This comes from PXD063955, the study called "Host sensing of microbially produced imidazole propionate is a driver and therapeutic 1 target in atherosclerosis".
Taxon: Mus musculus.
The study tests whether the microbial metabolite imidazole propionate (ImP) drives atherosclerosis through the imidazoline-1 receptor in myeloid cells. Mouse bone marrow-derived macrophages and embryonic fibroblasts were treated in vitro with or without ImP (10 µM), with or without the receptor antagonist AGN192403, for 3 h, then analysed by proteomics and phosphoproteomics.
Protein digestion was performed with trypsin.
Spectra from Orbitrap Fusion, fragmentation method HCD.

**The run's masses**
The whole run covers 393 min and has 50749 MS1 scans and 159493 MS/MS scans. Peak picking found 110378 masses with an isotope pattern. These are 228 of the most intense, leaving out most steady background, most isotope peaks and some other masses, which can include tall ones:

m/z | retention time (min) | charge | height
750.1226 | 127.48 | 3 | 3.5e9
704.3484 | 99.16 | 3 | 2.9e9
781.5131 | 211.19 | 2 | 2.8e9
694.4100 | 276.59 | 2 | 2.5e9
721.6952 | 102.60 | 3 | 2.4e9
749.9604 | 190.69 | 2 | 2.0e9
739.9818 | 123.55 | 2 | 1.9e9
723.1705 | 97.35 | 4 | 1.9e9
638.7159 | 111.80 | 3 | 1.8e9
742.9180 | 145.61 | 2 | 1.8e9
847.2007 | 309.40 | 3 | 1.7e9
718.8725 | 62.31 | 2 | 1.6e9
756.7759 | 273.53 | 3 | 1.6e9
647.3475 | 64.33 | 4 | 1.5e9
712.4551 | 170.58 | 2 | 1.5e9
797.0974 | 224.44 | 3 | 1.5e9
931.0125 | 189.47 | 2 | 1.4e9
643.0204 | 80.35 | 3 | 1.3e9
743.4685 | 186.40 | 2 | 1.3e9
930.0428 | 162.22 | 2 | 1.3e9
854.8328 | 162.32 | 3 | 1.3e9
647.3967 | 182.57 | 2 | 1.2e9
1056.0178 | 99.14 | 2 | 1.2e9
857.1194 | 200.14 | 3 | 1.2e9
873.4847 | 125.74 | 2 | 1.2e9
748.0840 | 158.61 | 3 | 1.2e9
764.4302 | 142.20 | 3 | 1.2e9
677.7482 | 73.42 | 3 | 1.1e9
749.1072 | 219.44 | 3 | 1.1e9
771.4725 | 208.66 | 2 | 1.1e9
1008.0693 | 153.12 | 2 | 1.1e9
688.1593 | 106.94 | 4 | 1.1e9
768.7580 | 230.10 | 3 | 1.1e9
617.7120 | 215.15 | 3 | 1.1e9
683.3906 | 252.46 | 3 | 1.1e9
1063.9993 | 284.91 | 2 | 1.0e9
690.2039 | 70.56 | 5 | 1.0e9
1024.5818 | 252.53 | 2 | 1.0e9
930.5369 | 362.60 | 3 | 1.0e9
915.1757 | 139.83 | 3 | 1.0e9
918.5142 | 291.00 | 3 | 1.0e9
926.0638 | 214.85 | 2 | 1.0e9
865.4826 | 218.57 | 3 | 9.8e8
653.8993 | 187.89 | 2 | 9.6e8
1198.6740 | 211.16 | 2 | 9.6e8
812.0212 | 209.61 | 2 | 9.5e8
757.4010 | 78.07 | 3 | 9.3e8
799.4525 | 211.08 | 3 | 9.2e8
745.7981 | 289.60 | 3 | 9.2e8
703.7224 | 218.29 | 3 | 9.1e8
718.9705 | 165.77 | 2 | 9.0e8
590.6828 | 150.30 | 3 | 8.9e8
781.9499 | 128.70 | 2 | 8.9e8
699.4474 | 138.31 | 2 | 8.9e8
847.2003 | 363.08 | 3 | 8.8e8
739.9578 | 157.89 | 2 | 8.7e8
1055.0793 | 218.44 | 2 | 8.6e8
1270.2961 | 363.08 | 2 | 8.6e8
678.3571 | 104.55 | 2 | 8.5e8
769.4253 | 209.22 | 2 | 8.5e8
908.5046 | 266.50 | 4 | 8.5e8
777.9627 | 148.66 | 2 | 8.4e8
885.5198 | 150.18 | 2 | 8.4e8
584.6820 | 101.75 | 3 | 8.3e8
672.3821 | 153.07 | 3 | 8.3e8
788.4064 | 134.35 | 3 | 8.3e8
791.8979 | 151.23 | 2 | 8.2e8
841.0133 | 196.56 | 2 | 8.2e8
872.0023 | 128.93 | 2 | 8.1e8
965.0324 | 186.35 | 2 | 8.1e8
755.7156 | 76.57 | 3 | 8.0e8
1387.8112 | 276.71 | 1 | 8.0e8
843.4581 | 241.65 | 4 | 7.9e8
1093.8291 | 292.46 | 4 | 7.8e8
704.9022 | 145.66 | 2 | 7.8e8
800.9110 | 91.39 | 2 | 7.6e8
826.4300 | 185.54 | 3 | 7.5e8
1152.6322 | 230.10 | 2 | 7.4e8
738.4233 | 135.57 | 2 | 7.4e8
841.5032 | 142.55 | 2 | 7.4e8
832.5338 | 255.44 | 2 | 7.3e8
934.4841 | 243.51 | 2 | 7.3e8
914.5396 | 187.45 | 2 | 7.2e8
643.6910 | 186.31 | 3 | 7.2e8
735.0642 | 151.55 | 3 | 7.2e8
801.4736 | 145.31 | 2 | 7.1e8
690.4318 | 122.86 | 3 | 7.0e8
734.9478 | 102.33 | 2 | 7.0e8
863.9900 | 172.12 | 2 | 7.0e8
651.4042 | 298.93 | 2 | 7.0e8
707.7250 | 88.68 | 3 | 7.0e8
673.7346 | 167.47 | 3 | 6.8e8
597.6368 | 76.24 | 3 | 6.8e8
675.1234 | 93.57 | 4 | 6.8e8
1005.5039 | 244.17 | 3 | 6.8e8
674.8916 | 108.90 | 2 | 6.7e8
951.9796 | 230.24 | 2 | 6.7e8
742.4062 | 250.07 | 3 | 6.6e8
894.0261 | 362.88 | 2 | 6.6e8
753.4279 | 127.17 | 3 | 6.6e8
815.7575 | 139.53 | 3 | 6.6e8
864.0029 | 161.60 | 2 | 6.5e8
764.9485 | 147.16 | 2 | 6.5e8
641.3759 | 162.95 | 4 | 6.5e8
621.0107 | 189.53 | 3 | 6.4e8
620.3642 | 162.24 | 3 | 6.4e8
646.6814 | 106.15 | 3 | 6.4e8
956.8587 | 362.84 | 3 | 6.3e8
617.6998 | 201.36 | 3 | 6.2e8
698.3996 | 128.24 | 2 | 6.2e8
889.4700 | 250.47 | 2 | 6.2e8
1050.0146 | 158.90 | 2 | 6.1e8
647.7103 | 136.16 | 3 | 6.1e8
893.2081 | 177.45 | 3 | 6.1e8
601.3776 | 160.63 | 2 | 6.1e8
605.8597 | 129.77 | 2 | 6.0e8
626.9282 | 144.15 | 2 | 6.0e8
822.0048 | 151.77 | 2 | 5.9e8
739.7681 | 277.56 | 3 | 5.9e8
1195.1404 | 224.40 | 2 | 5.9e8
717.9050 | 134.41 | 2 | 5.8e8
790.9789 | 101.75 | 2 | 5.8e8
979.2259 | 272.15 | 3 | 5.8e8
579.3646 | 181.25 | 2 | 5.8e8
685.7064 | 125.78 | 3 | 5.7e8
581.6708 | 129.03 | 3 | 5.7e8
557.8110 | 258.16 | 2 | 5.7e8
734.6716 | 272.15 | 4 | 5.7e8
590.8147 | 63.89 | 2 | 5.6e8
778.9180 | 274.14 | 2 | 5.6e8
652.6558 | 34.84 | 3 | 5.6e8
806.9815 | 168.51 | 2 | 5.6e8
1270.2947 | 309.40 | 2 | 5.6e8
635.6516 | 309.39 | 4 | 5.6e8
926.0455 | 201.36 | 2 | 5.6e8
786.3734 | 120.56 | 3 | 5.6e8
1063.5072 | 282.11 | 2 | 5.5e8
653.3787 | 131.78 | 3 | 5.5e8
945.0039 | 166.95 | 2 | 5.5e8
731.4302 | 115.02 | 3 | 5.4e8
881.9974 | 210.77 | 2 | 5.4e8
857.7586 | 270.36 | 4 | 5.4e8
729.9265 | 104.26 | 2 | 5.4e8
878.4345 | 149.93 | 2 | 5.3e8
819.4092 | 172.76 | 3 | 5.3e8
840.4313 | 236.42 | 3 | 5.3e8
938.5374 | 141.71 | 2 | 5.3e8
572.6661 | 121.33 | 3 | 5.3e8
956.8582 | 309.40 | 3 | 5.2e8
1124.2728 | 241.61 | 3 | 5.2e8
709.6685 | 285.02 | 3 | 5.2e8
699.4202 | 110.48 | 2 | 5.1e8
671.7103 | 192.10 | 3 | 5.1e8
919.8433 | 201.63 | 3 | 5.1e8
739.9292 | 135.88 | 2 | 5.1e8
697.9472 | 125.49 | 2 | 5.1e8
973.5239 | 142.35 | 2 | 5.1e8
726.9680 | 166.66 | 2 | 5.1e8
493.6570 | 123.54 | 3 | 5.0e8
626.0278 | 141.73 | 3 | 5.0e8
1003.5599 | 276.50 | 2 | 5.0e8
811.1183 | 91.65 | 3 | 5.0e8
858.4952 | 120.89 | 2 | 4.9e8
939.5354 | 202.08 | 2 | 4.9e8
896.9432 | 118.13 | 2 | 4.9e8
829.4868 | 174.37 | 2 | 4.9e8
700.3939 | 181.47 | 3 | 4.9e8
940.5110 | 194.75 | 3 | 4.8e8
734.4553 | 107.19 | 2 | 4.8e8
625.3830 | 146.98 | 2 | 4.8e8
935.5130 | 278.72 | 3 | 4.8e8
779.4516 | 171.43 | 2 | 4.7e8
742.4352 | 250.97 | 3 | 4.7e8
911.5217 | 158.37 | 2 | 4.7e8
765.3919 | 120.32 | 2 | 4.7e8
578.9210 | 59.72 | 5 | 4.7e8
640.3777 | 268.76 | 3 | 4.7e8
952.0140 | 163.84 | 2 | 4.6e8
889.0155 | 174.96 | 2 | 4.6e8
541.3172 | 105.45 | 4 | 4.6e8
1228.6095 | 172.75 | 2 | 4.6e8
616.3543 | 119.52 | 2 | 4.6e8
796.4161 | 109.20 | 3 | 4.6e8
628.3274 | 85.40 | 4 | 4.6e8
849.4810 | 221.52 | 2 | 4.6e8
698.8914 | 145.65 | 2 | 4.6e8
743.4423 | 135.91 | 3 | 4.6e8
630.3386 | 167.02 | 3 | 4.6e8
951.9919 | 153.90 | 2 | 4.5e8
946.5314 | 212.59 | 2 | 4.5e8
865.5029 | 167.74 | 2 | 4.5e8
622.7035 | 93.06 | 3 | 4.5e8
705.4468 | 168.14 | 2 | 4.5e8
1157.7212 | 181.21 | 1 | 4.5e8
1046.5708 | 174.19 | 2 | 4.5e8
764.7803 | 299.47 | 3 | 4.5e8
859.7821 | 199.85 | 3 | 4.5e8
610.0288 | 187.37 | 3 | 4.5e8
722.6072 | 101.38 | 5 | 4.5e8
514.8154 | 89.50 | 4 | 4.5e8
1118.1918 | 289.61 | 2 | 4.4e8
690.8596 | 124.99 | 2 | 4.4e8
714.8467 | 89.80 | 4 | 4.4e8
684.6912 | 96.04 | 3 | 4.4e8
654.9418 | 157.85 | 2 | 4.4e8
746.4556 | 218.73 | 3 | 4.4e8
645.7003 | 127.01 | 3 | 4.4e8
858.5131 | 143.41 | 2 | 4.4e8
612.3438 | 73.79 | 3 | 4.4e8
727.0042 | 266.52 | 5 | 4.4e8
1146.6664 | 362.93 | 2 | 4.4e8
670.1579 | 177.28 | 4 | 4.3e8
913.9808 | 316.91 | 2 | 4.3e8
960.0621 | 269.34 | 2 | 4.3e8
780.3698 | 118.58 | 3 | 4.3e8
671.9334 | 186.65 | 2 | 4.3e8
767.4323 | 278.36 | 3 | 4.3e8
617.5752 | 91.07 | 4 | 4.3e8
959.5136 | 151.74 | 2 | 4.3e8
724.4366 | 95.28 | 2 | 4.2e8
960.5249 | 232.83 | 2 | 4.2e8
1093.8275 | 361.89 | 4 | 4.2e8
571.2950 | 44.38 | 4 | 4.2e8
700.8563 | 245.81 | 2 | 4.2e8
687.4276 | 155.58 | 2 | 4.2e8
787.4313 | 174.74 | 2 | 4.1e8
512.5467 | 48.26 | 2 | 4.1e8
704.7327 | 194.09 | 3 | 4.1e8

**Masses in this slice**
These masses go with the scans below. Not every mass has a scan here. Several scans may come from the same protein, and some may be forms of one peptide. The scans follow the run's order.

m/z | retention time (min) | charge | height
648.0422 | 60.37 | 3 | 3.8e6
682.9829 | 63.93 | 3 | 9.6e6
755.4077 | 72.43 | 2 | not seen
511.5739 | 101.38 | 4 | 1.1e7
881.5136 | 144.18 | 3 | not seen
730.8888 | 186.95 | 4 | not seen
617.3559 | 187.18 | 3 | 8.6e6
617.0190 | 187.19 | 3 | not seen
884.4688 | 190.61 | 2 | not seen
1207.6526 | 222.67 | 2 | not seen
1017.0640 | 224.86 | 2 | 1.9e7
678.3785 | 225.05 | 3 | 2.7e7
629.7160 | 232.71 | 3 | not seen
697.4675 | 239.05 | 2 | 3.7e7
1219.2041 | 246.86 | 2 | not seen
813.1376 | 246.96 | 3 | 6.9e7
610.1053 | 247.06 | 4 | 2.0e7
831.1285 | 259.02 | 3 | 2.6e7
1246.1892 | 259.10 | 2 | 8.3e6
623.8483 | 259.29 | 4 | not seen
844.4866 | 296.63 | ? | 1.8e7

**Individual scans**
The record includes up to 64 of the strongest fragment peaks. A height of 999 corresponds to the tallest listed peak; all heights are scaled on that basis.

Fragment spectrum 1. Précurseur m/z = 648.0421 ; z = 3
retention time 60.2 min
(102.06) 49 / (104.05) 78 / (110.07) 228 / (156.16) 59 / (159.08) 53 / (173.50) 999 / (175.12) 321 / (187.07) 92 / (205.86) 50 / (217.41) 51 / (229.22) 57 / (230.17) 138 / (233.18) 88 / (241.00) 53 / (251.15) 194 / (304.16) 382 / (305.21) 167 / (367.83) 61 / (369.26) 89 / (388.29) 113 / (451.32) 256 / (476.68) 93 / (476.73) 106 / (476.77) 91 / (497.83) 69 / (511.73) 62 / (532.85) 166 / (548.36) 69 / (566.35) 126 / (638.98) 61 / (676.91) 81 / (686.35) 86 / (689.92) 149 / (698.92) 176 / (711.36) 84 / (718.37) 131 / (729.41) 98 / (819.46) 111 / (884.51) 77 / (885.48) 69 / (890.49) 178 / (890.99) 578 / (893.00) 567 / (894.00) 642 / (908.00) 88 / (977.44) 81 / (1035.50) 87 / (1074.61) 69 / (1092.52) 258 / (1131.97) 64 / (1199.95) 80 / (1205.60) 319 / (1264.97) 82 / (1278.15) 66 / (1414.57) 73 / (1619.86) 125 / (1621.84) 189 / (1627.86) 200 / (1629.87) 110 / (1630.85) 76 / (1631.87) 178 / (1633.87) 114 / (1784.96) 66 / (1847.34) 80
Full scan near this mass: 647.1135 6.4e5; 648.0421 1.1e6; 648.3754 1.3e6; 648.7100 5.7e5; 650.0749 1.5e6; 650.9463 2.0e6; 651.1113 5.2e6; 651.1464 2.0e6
Shortlist:
1) [TMTpro]-K[TMTpro]LGSTEATIEER	near certain, 99%
Peaks accounted for:
m/z 175.12: y1
m/z 304.16: y2
m/z 718.37: y6
m/z 1035.50: y9
m/z 1092.52: y10
m/z 1205.60: y11
m/z 369.26: b1^2+
m/z 497.83: b4^2+
m/z 548.36: b5^2+
m/z 698.92: b8^2+
m/z 884.51: b11^2+
m/z 689.92: b8-H2O^2+
m/z 102.06: immonium E
m/z 305.21: cleaved tag

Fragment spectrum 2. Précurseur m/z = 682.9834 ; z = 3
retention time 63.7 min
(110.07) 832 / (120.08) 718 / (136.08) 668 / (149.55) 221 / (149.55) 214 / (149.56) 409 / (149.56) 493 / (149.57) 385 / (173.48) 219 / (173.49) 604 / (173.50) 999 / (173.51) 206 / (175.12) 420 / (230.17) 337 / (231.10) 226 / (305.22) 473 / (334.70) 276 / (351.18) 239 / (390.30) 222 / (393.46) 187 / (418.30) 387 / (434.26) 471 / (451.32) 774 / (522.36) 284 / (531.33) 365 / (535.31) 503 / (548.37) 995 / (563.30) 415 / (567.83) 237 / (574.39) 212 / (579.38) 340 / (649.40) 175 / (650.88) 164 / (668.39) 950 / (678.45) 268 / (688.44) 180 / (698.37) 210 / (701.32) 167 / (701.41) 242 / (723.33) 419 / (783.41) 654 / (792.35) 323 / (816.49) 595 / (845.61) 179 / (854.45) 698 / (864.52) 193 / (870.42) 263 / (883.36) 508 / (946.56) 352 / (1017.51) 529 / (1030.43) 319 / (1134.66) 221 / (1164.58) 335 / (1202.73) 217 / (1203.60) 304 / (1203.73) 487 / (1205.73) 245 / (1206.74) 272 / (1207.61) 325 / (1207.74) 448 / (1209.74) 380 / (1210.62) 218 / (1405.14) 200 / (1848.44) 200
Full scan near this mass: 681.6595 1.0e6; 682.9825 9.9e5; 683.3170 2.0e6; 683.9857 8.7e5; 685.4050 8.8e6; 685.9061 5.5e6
Shortlist:
1) [TMTpro]-EEC[Carbamidomethyl]C[Carbamidomethyl]FYADHTGVVR	near certain, 99%
Peaks accounted for:
m/z 175.12: y1
m/z 531.33: y5
m/z 668.39: y6
m/z 334.70: y6^2+
m/z 783.41: y7
m/z 854.45: y8
m/z 1017.51: y9
m/z 1164.58: y10
m/z 434.26: b1
m/z 563.30: b2
m/z 723.33: b3
m/z 883.36: b4
m/z 1030.43: b5
m/z 535.31: a2
m/z 110.07: immonium H
m/z 120.08: immonium F
m/z 136.08: immonium Y
m/z 305.22: cleaved tag

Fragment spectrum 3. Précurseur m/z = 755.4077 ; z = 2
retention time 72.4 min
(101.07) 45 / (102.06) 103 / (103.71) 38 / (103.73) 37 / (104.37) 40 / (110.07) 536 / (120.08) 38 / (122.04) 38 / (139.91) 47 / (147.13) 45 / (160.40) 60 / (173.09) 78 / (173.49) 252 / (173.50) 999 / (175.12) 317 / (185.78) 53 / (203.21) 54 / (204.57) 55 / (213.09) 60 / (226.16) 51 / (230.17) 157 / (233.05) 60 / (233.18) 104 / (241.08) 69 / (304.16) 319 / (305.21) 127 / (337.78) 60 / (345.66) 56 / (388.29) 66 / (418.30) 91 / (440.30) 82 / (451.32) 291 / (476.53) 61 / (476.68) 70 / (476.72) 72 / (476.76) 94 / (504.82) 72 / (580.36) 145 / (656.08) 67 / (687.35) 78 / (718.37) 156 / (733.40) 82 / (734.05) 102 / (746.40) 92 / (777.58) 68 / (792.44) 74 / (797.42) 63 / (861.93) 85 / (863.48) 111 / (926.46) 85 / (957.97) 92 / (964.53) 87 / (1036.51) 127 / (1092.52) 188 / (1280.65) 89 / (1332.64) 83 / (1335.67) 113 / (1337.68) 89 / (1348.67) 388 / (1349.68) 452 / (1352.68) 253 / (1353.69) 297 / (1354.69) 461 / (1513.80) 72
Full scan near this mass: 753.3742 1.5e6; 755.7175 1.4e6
Compared with scan 1, this peptide measures about 432.30 Da lighter. The peaks in common include that scan's y1, y2, y6 and y10.
Shortlist:
1) [TMTpro]-LGSTEATIEER	near certain, 99%
Peaks accounted for:
m/z 175.12: y1
m/z 304.16: y2
m/z 718.37: y6
m/z 1092.52: y10
m/z 418.30: b1
m/z 792.44: b5
m/z 863.48: b6
m/z 964.53: b7
m/z 746.40: p-H2O^2+
m/z 102.06: immonium E
m/z 305.21: cleaved tag

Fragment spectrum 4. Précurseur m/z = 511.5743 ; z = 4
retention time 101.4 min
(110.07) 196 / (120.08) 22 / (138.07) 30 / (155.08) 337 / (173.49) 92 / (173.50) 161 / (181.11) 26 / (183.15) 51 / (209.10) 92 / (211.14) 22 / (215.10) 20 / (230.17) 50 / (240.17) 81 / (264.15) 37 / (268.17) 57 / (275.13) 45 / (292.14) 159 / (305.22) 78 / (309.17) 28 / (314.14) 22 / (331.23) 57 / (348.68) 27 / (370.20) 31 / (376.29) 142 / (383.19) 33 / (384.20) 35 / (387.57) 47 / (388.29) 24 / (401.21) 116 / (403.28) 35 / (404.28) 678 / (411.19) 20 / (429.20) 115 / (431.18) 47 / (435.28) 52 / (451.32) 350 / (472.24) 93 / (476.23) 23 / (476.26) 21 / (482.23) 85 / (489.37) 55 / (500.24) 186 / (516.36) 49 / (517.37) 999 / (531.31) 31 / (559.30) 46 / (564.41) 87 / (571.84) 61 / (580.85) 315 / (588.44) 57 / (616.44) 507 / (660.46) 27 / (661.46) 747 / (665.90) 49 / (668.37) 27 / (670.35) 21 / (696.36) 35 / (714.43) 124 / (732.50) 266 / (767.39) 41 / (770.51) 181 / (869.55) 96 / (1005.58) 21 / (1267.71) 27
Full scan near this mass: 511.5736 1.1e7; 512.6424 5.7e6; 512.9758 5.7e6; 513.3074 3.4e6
Shortlist:
1) [TMTpro]-VLVPGIPGHHAPIK[TMTpro]	near certain, 99%
Peaks accounted for:
m/z 451.32: y1
m/z 564.41: y2
m/z 661.46: y3
m/z 331.23: y3^2+
m/z 732.50: y4
m/z 869.55: y5
m/z 435.28: y5^2+
m/z 580.85: y8^2+
m/z 387.57: y8^3+
m/z 665.90: y10^2+
m/z 714.43: y11^2+
m/z 404.28: b1
m/z 517.37: b2
m/z 616.44: b3
m/z 770.51: b5
m/z 376.29: a1
m/z 489.37: a2
m/z 588.44: a3
m/z 155.08: internal-PG
m/z 181.11: internal-HA-CO
m/z 183.15: internal-IP-CO
m/z 209.10: internal-HA
m/z 211.14: internal-IP
m/z 268.17: internal-PGI
m/z 275.13: internal-HH
m/z 292.14: internal-PGH
m/z 429.20: internal-PGHH
m/z 500.24: internal-PGHHA
m/z 559.30: internal-PGIPGH
m/z 110.07: immonium H
m/z 305.22: cleaved tag

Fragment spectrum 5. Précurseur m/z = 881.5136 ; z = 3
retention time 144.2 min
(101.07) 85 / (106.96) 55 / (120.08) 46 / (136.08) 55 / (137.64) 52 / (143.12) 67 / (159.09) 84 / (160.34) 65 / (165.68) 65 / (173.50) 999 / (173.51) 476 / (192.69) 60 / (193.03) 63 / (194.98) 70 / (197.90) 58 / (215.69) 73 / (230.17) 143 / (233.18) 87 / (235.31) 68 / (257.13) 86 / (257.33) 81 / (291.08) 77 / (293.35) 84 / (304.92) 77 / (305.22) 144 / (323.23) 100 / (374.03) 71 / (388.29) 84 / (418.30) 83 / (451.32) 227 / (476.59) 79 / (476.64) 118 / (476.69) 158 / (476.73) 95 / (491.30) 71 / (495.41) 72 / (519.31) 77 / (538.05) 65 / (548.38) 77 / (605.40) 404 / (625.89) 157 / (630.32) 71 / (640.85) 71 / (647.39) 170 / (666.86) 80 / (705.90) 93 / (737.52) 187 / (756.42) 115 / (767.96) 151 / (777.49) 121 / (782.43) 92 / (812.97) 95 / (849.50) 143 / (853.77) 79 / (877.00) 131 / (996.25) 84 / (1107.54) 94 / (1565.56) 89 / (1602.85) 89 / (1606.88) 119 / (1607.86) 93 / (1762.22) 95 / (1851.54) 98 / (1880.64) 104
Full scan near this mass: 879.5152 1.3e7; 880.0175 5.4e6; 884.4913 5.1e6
Shortlist:
1) [TMTpro]-K[TMTpro]PLTSN[Deamidated]C[Carbamidomethyl]TIQIATPGK[TMTpro]	very likely, 90%
Peaks accounted for:
m/z 451.32: y1
m/z 605.40: y3
m/z 777.49: y5
m/z 737.52: b1
m/z 625.89: b6^2+
m/z 705.90: b7^2+
m/z 756.42: b8^2+
m/z 812.97: b9^2+
m/z 877.00: b10^2+
m/z 101.07: immonium Q
m/z 305.22: cleaved tag

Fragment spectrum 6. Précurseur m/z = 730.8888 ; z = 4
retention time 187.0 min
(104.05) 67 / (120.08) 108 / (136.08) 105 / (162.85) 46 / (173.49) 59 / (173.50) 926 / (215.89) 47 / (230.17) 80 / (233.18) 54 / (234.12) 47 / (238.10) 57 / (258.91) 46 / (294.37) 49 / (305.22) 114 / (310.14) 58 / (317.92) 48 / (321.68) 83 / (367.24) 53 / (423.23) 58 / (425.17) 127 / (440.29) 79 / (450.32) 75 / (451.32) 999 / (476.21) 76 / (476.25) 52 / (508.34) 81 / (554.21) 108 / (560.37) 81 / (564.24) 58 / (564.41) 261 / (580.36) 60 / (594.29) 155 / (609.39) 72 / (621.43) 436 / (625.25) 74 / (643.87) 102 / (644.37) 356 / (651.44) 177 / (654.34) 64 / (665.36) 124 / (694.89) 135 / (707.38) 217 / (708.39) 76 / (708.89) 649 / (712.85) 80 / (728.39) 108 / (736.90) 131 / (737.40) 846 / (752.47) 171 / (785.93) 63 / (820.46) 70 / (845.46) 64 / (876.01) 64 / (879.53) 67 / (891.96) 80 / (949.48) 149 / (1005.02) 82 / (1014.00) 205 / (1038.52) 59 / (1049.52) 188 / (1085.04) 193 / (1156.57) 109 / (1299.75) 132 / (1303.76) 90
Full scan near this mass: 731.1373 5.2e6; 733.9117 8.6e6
Shortlist: none found

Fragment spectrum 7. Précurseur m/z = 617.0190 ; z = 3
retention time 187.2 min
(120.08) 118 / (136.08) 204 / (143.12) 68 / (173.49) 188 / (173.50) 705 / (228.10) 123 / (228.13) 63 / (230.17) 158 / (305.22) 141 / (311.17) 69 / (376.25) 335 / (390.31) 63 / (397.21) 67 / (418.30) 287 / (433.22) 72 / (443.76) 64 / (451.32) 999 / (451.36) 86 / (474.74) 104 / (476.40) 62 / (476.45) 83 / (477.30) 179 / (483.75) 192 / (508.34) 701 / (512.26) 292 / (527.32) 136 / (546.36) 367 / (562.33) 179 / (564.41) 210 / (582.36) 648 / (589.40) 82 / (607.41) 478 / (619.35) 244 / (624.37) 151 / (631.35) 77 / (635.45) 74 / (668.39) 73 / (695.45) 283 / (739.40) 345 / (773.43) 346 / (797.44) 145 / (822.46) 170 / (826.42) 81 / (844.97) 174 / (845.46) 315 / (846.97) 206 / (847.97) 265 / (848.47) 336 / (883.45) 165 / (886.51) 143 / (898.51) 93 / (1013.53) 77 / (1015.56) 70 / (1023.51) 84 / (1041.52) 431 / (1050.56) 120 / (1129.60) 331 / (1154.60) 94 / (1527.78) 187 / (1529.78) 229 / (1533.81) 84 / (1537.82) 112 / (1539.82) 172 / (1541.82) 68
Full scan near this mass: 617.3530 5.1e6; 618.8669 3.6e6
Shortlist:
1) [TMTpro]-ATFDSGTGLLMK[TMTpro]	near certain, 99%
Peaks accounted for:
m/z 451.32: y1
m/z 582.36: y2
m/z 695.45: y3
m/z 376.25: b1
m/z 477.30: b2
m/z 624.37: b3
m/z 739.40: b4
m/z 826.42: b5
m/z 883.45: b6
m/z 1041.52: b8
m/z 1154.60: b9
m/z 1023.51: b8-H2O
m/z 1013.53: a8
m/z 120.08: immonium F
m/z 305.22: cleaved tag
Probably co-isolated: [TMTpro]-AWGPGLEGGIVGK[TMTpro] (3+, m/z 617.03): y2 508.34, b2 562.33, y3 607.41, b3 619.35, b5 773.43, b6 886.51, b7 1015.56, b9 1129.60

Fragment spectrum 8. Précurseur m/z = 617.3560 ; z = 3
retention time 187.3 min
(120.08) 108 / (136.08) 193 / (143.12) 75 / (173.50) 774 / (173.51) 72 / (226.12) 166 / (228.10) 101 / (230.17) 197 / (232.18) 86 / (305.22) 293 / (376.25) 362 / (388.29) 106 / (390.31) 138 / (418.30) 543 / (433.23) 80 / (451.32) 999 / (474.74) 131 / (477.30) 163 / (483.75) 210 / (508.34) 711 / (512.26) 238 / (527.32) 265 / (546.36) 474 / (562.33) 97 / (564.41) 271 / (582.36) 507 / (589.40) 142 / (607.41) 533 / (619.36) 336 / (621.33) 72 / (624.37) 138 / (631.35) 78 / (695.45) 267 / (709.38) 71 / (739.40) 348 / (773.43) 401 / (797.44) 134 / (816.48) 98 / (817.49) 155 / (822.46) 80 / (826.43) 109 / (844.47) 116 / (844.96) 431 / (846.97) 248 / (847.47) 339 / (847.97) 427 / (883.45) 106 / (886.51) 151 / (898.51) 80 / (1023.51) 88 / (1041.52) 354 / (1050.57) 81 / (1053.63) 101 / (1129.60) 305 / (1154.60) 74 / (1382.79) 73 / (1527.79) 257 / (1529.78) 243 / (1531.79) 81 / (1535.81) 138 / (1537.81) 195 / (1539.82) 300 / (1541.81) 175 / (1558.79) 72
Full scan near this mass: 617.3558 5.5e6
Shortlist:
1) [TMTpro]-ATFDSGTGLLMK[TMTpro] as its M+1 isotope	very likely, 90%
Peaks accounted for:
m/z 451.32: y1
m/z 582.36: y2
m/z 695.45: y3
m/z 376.25: b1
m/z 477.30: b2
m/z 624.37: b3
m/z 739.40: b4
m/z 826.43: b5
m/z 883.45: b6
m/z 1041.52: b8
m/z 1154.60: b9
m/z 1023.51: b8-H2O
m/z 120.08: immonium F
m/z 305.22: cleaved tag

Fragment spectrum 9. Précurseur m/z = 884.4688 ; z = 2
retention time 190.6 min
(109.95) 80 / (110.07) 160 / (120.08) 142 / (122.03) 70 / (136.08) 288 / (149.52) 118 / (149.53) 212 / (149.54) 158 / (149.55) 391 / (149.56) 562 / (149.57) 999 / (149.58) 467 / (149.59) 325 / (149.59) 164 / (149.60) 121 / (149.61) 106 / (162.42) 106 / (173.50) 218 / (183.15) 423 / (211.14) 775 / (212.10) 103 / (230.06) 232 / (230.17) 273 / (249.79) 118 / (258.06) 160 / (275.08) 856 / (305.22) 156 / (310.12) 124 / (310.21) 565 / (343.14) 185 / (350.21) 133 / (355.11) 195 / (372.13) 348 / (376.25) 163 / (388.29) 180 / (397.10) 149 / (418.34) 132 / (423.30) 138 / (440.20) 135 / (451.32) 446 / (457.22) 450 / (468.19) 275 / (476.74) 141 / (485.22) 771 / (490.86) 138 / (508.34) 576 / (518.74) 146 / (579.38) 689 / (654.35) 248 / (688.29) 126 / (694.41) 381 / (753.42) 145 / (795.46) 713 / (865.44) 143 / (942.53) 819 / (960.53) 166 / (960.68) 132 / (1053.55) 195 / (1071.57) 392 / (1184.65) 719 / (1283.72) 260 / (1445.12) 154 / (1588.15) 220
Shortlist:
1) C[Carbamidomethyl]NPLVLEFTDAGK[TMTpro]	near certain, 99%
Peaks accounted for:
m/z 451.32: y1
m/z 508.34: y2
m/z 579.38: y3
m/z 694.41: y4
m/z 795.46: y5
m/z 942.53: y6
m/z 1071.57: y7
m/z 1184.65: y8
m/z 1283.72: y9
m/z 275.08: b2
m/z 372.13: b3
m/z 485.22: b4
m/z 1053.55: y7-H2O
m/z 258.06: b2-NH3
m/z 355.11: b3-NH3
m/z 468.19: b4-NH3
m/z 457.22: a4
m/z 183.15: internal-PL-CO
m/z 211.14: internal-PL
m/z 212.10: internal-NP
m/z 310.21: internal-PLV
m/z 423.30: internal-PLVL
m/z 120.08: immonium F
m/z 305.22: cleaved tag

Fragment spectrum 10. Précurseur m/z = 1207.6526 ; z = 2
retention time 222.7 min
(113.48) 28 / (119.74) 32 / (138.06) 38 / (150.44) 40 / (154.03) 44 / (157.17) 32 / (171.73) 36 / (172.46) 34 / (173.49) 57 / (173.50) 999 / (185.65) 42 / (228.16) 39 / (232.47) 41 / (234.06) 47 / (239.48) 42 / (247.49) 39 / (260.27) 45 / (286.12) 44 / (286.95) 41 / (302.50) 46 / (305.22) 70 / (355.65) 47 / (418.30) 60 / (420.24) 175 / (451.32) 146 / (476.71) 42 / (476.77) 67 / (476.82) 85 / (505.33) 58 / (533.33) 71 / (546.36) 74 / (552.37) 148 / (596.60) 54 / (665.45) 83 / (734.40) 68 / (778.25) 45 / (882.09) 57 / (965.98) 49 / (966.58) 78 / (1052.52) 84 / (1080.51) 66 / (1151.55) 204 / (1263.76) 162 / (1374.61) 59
Shortlist:
1) [TMTpro]-DISNC[Carbamidomethyl]WAPTVETAITK[TMTpro]	near certain, 99%
Peaks accounted for:
m/z 451.32: y1
m/z 552.37: y2
m/z 665.45: y3
m/z 966.58: y6
m/z 1263.76: y9
m/z 420.24: b1
m/z 533.33: b2
m/z 734.40: b4
m/z 1080.51: b6
m/z 1151.55: b7
m/z 505.33: a2
m/z 1052.52: a6
m/z 305.22: cleaved tag

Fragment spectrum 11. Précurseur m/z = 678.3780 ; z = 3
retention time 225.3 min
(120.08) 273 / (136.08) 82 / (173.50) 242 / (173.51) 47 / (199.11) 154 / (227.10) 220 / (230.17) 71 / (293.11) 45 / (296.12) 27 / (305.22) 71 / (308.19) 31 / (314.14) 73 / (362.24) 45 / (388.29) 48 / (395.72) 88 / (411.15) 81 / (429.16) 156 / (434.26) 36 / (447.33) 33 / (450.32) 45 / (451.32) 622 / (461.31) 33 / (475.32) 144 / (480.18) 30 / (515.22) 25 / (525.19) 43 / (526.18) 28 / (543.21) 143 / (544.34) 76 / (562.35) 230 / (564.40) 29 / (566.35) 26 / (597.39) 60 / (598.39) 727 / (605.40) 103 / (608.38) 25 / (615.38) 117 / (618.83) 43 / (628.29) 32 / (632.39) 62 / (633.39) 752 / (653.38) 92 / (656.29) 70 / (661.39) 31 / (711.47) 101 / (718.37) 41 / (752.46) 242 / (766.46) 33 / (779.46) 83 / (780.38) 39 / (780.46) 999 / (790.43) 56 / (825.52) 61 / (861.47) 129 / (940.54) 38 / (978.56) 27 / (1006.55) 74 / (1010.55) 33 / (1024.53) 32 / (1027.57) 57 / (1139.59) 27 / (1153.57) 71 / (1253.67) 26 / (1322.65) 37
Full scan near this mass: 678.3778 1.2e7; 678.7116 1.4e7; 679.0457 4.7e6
Shortlist:
1) [TMTpro]-GISAFPESDNLFK[TMTpro]	near certain, 99%
Peaks accounted for:
m/z 451.32: y1
m/z 598.39: y2
m/z 711.47: y3
m/z 825.52: y4
m/z 940.54: y5
m/z 1027.57: y6
m/z 1253.67: y8
m/z 362.24: b1
m/z 475.32: b2
m/z 562.35: b3
m/z 633.39: b4
m/z 780.46: b5
m/z 1006.55: b7
m/z 1322.65: b10
m/z 1010.55: y6-NH3
m/z 1139.59: y7-NH3
m/z 618.83: y8-NH3^2+
m/z 544.34: b3-H2O
m/z 615.38: b4-H2O
m/z 447.33: a2
m/z 605.40: a4
m/z 752.46: a5
m/z 978.56: a7
m/z 199.11: internal-PE-CO
m/z 227.10: internal-PE
m/z 296.12: internal-PES-H2O
m/z 314.14: internal-PES
m/z 429.16: internal-PESD
m/z 543.21: internal-PESDN
m/z 656.29: internal-PESDNL
m/z 120.08: immonium F
m/z 305.22: cleaved tag

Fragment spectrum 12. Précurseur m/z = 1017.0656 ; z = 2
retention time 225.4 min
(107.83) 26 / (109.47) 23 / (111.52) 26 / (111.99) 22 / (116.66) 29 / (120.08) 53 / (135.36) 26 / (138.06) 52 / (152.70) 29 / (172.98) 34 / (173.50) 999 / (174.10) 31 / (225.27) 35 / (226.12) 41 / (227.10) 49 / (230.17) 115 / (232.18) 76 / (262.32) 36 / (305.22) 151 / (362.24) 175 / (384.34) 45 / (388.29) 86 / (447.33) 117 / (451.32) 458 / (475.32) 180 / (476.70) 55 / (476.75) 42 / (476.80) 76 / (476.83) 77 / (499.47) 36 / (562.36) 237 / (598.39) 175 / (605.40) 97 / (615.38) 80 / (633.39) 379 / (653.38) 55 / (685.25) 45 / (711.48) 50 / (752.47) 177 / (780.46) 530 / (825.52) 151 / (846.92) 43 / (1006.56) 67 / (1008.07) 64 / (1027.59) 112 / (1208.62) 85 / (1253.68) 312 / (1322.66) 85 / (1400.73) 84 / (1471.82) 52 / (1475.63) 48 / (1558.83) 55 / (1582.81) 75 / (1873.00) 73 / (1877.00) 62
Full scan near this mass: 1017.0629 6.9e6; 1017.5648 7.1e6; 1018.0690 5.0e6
The same neutral mass as scan 11, at another charge and at about the same time. Recurring here: that scan's b7, b10, y1, y2, y3, y4, y6 and y8.
Shortlist:
1) [TMTpro]-GISAFPESDNLFK[TMTpro]	near certain, 99%
Peaks accounted for:
m/z 451.32: y1
m/z 598.39: y2
m/z 711.48: y3
m/z 825.52: y4
m/z 1027.59: y6
m/z 1253.68: y8
m/z 1400.73: y9
m/z 1558.83: y11
m/z 362.24: b1
m/z 475.32: b2
m/z 562.36: b3
m/z 633.39: b4
m/z 780.46: b5
m/z 1006.56: b7
m/z 1208.62: b9
m/z 1322.66: b10
m/z 1582.81: b12
m/z 615.38: b4-H2O
m/z 447.33: a2
m/z 605.40: a4
m/z 752.47: a5
m/z 1008.07: p-H2O^2+
m/z 227.10: internal-PE
m/z 120.08: immonium F
m/z 305.22: cleaved tag

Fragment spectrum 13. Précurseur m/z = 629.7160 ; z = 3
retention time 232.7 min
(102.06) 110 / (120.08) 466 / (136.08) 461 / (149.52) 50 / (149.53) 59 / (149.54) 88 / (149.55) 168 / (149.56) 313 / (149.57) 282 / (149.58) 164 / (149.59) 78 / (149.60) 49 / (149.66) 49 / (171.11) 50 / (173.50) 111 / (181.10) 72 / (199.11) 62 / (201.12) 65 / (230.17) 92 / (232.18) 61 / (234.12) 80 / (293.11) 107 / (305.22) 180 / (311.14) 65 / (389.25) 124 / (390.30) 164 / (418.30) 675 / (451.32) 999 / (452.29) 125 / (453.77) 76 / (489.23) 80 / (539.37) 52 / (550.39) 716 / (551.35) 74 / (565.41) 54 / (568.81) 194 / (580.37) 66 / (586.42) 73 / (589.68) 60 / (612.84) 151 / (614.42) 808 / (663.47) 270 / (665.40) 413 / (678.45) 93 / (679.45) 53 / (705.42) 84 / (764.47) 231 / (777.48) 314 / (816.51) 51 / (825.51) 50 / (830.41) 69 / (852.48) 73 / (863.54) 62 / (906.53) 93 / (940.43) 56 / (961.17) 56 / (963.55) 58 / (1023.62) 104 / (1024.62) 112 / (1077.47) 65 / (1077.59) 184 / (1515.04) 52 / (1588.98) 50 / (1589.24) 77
Shortlist:
1) [TMTpro]-LPVYEGNFIVK[TMTpro]	very likely, 90%
Peaks accounted for:
m/z 451.32: y1
m/z 550.39: y2
m/z 663.47: y3
m/z 418.30: b1
m/z 614.42: b3
m/z 777.48: b4
m/z 906.53: b5
m/z 963.55: b6
m/z 1077.59: b7
m/z 390.30: a1
m/z 586.42: a3
m/z 293.11: internal-YE
m/z 489.23: internal-PVYE
m/z 102.06: immonium E
m/z 120.08: immonium F
m/z 136.08: immonium Y
m/z 305.22: cleaved tag

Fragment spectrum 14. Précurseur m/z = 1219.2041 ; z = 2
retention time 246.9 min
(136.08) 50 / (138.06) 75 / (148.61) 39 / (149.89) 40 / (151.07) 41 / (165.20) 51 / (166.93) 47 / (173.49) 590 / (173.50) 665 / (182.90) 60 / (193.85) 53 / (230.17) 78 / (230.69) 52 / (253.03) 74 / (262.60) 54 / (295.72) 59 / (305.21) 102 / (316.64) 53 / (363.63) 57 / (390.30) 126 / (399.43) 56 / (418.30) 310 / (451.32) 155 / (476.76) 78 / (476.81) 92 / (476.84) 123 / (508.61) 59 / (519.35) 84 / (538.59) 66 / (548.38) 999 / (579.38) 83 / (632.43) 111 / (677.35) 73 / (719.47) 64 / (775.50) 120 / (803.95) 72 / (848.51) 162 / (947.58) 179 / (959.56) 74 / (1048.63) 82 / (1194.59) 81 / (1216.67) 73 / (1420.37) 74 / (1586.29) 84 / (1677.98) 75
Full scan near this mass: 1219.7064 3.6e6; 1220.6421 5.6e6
Shortlist:
1) [TMTpro]-LTLSEVTGQGLC[Carbamidomethyl]VGAVPK[TMTpro]	near certain, 99%
Peaks accounted for:
m/z 451.32: y1
m/z 548.38: y2
m/z 775.50: y5
m/z 418.30: b1
m/z 519.35: b2
m/z 632.43: b3
m/z 719.47: b4
m/z 848.51: b5
m/z 947.58: b6
m/z 1048.63: b7
m/z 1216.67: b9-NH3
m/z 390.30: a1
m/z 305.21: cleaved tag

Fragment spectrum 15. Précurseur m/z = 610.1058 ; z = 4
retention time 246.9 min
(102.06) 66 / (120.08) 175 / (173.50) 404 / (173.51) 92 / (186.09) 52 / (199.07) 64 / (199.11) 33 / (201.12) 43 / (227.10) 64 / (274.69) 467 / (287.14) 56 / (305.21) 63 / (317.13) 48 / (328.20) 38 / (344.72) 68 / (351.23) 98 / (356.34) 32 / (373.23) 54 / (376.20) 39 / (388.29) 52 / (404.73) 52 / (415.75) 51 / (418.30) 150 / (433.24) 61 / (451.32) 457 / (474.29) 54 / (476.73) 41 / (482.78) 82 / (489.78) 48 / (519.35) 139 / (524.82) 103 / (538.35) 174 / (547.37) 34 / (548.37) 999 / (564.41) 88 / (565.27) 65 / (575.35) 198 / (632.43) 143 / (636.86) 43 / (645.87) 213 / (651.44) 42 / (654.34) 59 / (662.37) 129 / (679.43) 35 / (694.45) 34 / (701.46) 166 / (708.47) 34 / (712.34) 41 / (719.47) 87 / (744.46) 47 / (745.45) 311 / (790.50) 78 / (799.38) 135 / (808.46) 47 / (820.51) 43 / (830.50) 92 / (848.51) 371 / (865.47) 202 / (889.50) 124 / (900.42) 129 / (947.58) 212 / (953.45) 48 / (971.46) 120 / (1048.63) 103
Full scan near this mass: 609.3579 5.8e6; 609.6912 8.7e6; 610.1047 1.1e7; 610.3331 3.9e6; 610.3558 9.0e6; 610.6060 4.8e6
The same neutral mass as scan 14, at another charge and at about the same time. Shared peaks include scan 14's b2, b3, b4, b5, b6, b7, y1 and y2.
Shortlist:
1) [TMTpro]-LTLSEVTGQGLC[Carbamidomethyl]VGAVPK[TMTpro]	near certain, 99%
Peaks accounted for:
m/z 451.32: y1
m/z 548.37: y2
m/z 274.69: y2^2+
m/z 418.30: b1
m/z 519.35: b2
m/z 632.43: b3
m/z 719.47: b4
m/z 848.51: b5
m/z 947.58: b6
m/z 1048.63: b7
m/z 351.23: y4-NH3^2+
m/z 701.46: b4-H2O
m/z 830.50: b5-H2O
m/z 820.51: a5
m/z 186.09: internal-GQ
m/z 201.12: internal-LS
m/z 287.14: internal-TGQ
m/z 317.13: internal-C[Carbamidomethyl]VG
m/z 102.06: immonium E
m/z 305.21: cleaved tag
Probably co-isolated: [TMTpro]-VGNLGLATSFFNER (3+, m/z 610.33): y4 565.27, b3 575.35, y5 712.34, b5 745.45, y6 799.38, y7 900.42, y8 971.46

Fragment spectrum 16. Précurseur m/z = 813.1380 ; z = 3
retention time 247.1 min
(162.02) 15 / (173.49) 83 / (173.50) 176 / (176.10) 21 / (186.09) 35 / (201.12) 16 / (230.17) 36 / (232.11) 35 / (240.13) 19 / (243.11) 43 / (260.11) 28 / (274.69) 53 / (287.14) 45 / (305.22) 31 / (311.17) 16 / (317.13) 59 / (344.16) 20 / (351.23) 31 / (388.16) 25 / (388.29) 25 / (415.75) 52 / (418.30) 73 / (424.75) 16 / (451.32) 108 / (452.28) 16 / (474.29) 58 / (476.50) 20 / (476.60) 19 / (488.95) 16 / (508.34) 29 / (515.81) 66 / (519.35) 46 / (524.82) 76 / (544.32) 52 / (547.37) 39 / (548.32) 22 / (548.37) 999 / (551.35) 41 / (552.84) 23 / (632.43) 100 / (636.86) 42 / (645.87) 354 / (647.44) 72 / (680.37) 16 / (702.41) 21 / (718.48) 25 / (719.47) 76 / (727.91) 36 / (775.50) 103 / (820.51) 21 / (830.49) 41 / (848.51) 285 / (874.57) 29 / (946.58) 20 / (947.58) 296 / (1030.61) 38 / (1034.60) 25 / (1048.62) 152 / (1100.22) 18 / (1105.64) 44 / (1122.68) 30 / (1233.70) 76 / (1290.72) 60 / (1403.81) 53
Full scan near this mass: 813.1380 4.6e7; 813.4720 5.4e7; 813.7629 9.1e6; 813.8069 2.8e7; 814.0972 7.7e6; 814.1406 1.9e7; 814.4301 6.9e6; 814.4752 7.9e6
Same neutral mass as scan 14, in a different charge state and at about the same time. The peaks in common include that scan's b3, b4, b5, b6, b7, y1, y2 and y5.
Shortlist:
1) [TMTpro]-LTLSEVTGQGLC[Carbamidomethyl]VGAVPK[TMTpro]	near certain, 99%
Peaks accounted for:
m/z 451.32: y1
m/z 548.37: y2
m/z 274.69: y2^2+
m/z 647.44: y3
m/z 718.48: y4
m/z 775.50: y5
m/z 874.57: y6
m/z 1034.60: y7
m/z 418.30: b1
m/z 519.35: b2
m/z 632.43: b3
m/z 719.47: b4
m/z 848.51: b5
m/z 947.58: b6
m/z 1048.62: b7
m/z 1105.64: b8
m/z 1233.70: b9
m/z 1290.72: b10
m/z 1403.81: b11
m/z 351.23: y4-NH3^2+
m/z 830.49: b5-H2O
m/z 1030.61: b7-H2O
m/z 820.51: a5
m/z 186.09: internal-GQ
m/z 201.12: internal-LS
m/z 232.11: internal-C[Carbamidomethyl]V-CO
m/z 243.11: internal-GQG
m/z 260.11: internal-C[Carbamidomethyl]V
m/z 287.14: internal-TGQ
m/z 317.13: internal-C[Carbamidomethyl]VG
m/z 344.16: internal-TGQG
m/z 388.16: internal-C[Carbamidomethyl]VGA
m/z 305.22: cleaved tag

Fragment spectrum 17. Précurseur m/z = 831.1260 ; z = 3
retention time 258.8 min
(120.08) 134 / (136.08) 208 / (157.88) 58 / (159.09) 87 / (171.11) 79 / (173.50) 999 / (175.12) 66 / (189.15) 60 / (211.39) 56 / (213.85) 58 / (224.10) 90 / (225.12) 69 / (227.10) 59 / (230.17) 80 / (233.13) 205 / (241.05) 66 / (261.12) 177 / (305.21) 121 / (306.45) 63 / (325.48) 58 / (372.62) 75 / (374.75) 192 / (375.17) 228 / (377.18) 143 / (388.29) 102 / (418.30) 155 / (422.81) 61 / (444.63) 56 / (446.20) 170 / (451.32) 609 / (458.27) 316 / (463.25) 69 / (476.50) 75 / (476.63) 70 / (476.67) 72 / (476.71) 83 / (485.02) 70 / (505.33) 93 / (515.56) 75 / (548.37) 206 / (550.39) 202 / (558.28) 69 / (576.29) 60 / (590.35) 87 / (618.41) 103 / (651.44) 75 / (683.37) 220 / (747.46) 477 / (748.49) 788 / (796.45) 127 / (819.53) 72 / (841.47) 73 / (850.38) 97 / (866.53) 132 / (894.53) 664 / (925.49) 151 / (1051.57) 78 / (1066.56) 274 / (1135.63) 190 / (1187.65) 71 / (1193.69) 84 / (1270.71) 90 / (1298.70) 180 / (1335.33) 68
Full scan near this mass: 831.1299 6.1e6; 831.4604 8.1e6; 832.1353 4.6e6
Shortlist:
1) [TMTpro]-LSLEFPSGYPYNAPTVK[TMTpro]	near certain, 99%
Peaks accounted for:
m/z 451.32: y1
m/z 550.39: y2
m/z 651.44: y3
m/z 748.49: y4
m/z 374.75: y4^2+
m/z 819.53: y5
m/z 1193.69: y8
m/z 418.30: b1
m/z 505.33: b2
m/z 618.41: b3
m/z 747.46: b4
m/z 894.53: b5
m/z 1135.63: b8
m/z 1298.70: b9
m/z 866.53: a5
m/z 1270.71: a9
m/z 233.13: internal-YP-CO
m/z 261.12: internal-YP
m/z 375.17: internal-PYN
m/z 446.20: internal-PYNA
m/z 120.08: immonium F
m/z 136.08: immonium Y
m/z 305.21: cleaved tag

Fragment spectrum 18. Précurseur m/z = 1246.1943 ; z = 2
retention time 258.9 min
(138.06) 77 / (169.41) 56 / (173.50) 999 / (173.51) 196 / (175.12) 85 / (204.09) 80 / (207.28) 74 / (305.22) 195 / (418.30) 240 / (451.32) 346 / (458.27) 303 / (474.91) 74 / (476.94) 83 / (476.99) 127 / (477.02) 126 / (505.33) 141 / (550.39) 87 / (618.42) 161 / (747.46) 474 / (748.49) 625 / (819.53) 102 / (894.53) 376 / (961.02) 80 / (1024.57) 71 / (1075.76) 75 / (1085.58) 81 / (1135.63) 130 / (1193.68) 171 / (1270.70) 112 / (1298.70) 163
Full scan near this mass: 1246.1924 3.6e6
Same neutral mass as scan 17, at another charge and at about the same time. Shared peaks include scan 17's b5, b8, b9, y1, y2, y4, y5 and y8.
Shortlist:
1) [TMTpro]-LSLEFPSGYPYNAPTVK[TMTpro]	near certain, 99%
Peaks accounted for:
m/z 451.32: y1
m/z 550.39: y2
m/z 748.49: y4
m/z 819.53: y5
m/z 1193.68: y8
m/z 418.30: b1
m/z 505.33: b2
m/z 618.42: b3
m/z 747.46: b4
m/z 894.53: b5
m/z 1135.63: b8
m/z 1298.70: b9
m/z 1270.70: a9
m/z 305.22: cleaved tag

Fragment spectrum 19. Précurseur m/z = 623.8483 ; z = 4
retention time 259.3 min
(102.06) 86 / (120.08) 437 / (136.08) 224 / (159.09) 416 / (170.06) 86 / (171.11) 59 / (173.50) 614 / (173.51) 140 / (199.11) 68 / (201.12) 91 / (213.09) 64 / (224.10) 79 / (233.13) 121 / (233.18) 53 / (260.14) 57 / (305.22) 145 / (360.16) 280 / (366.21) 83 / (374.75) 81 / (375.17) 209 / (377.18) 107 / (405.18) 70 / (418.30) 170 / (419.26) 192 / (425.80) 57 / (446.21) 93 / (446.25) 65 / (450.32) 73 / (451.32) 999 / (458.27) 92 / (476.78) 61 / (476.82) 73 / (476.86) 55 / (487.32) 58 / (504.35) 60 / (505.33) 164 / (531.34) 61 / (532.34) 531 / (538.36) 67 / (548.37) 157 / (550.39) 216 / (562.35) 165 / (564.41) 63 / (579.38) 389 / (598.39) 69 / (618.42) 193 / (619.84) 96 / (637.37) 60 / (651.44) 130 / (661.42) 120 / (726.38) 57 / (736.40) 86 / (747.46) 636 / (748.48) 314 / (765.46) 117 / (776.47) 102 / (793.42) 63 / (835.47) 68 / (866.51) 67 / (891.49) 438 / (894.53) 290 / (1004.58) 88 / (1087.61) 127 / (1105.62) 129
Shortlist:
1) [TMTpro]-LSLEFPSGYPYNAPTVK[TMTpro] as its M+1 isotope	very likely, 95%
Peaks accounted for:
m/z 451.32: y1
m/z 550.39: y2
m/z 651.44: y3
m/z 748.48: y4
m/z 374.75: y4^2+
m/z 418.30: b1
m/z 505.33: b2
m/z 618.42: b3
m/z 747.46: b4
m/z 894.53: b5
m/z 487.32: b2-H2O
m/z 375.17: internal-PYN
m/z 405.18: internal-PSGY
m/z 446.21: internal-PYNA
m/z 102.06: immonium E
m/z 120.08: immonium F
m/z 136.08: immonium Y
m/z 305.22: cleaved tag

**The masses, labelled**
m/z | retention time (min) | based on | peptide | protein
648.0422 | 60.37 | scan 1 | [TMTpro]-K[TMTpro]LGSTEATIEER | Wdr43
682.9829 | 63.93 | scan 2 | [TMTpro]-EEC[Carbamidomethyl]C[Carbamidomethyl]FYADHTGVVR | MLV-related proviral Env polyprotein (P10404)
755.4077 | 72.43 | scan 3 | [TMTpro]-LGSTEATIEER | Wdr43
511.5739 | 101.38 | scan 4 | [TMTpro]-VLVPGIPGHHAPIK[TMTpro] | Wdr43
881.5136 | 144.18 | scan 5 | [TMTpro]-K[TMTpro]PLTSN[Deamidated]C[Carbamidomethyl]TIQIATPGK[TMTpro] | Wdr43
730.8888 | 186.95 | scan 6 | not assigned | -
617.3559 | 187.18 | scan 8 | [TMTpro]-ATFDSGTGLLMK[TMTpro] as its M+1 isotope | Man2b1
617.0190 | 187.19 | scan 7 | [TMTpro]-ATFDSGTGLLMK[TMTpro] | Man2b1
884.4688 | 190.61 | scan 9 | C[Carbamidomethyl]NPLVLEFTDAGK[TMTpro] | MLV-related proviral Env polyprotein (P10404)
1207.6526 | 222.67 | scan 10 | [TMTpro]-DISNC[Carbamidomethyl]WAPTVETAITK[TMTpro] | Wdr43
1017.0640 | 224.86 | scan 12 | [TMTpro]-GISAFPESDNLFK[TMTpro] | Ube2c
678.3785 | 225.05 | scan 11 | [TMTpro]-GISAFPESDNLFK[TMTpro] | Ube2c
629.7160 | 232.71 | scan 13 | [TMTpro]-LPVYEGNFIVK[TMTpro] | Man2b1
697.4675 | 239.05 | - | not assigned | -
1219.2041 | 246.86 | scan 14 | [TMTpro]-LTLSEVTGQGLC[Carbamidomethyl]VGAVPK[TMTpro] | MLV-related proviral Env polyprotein (P10404)
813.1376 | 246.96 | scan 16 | [TMTpro]-LTLSEVTGQGLC[Carbamidomethyl]VGAVPK[TMTpro] | MLV-related proviral Env polyprotein (P10404)
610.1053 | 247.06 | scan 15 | [TMTpro]-LTLSEVTGQGLC[Carbamidomethyl]VGAVPK[TMTpro] | MLV-related proviral Env polyprotein (P10404)
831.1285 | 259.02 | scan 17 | [TMTpro]-LSLEFPSGYPYNAPTVK[TMTpro] | Ube2c
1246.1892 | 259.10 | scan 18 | [TMTpro]-LSLEFPSGYPYNAPTVK[TMTpro] | Ube2c
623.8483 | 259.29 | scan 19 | [TMTpro]-LSLEFPSGYPYNAPTVK[TMTpro] as its M+1 isotope | Ube2c
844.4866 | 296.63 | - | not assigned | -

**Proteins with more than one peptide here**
- Scans 1, 3, 4, 5 and 10: 5 peptides of WD repeat-containing protein 43 (Wdr43, Q6ZQL4). These scans cover residues 308-323, 375-390, 402-415 and 429-440 of its 677 residues.
- Scans 2, 9, 14, 15 and 16: 3 peptides of MLV-related proviral Env polyprotein (P10404). These scans cover residues 181-193, 345-362 and 531-544 of its 641 residues.
- Scans 7, 8 and 13: 2 peptides of Lysosomal alpha-mannosidase (Man2b1, O09159). These scans cover residues 528-538 and 615-626 of its 1013 residues.
- Scans 11, 12, 17, 18 and 19: 2 peptides of Ubiquitin-conjugating enzyme E2 C (Ube2c, Q9D1C1). These scans cover residues 49-61 and 81-97 of its 179 residues.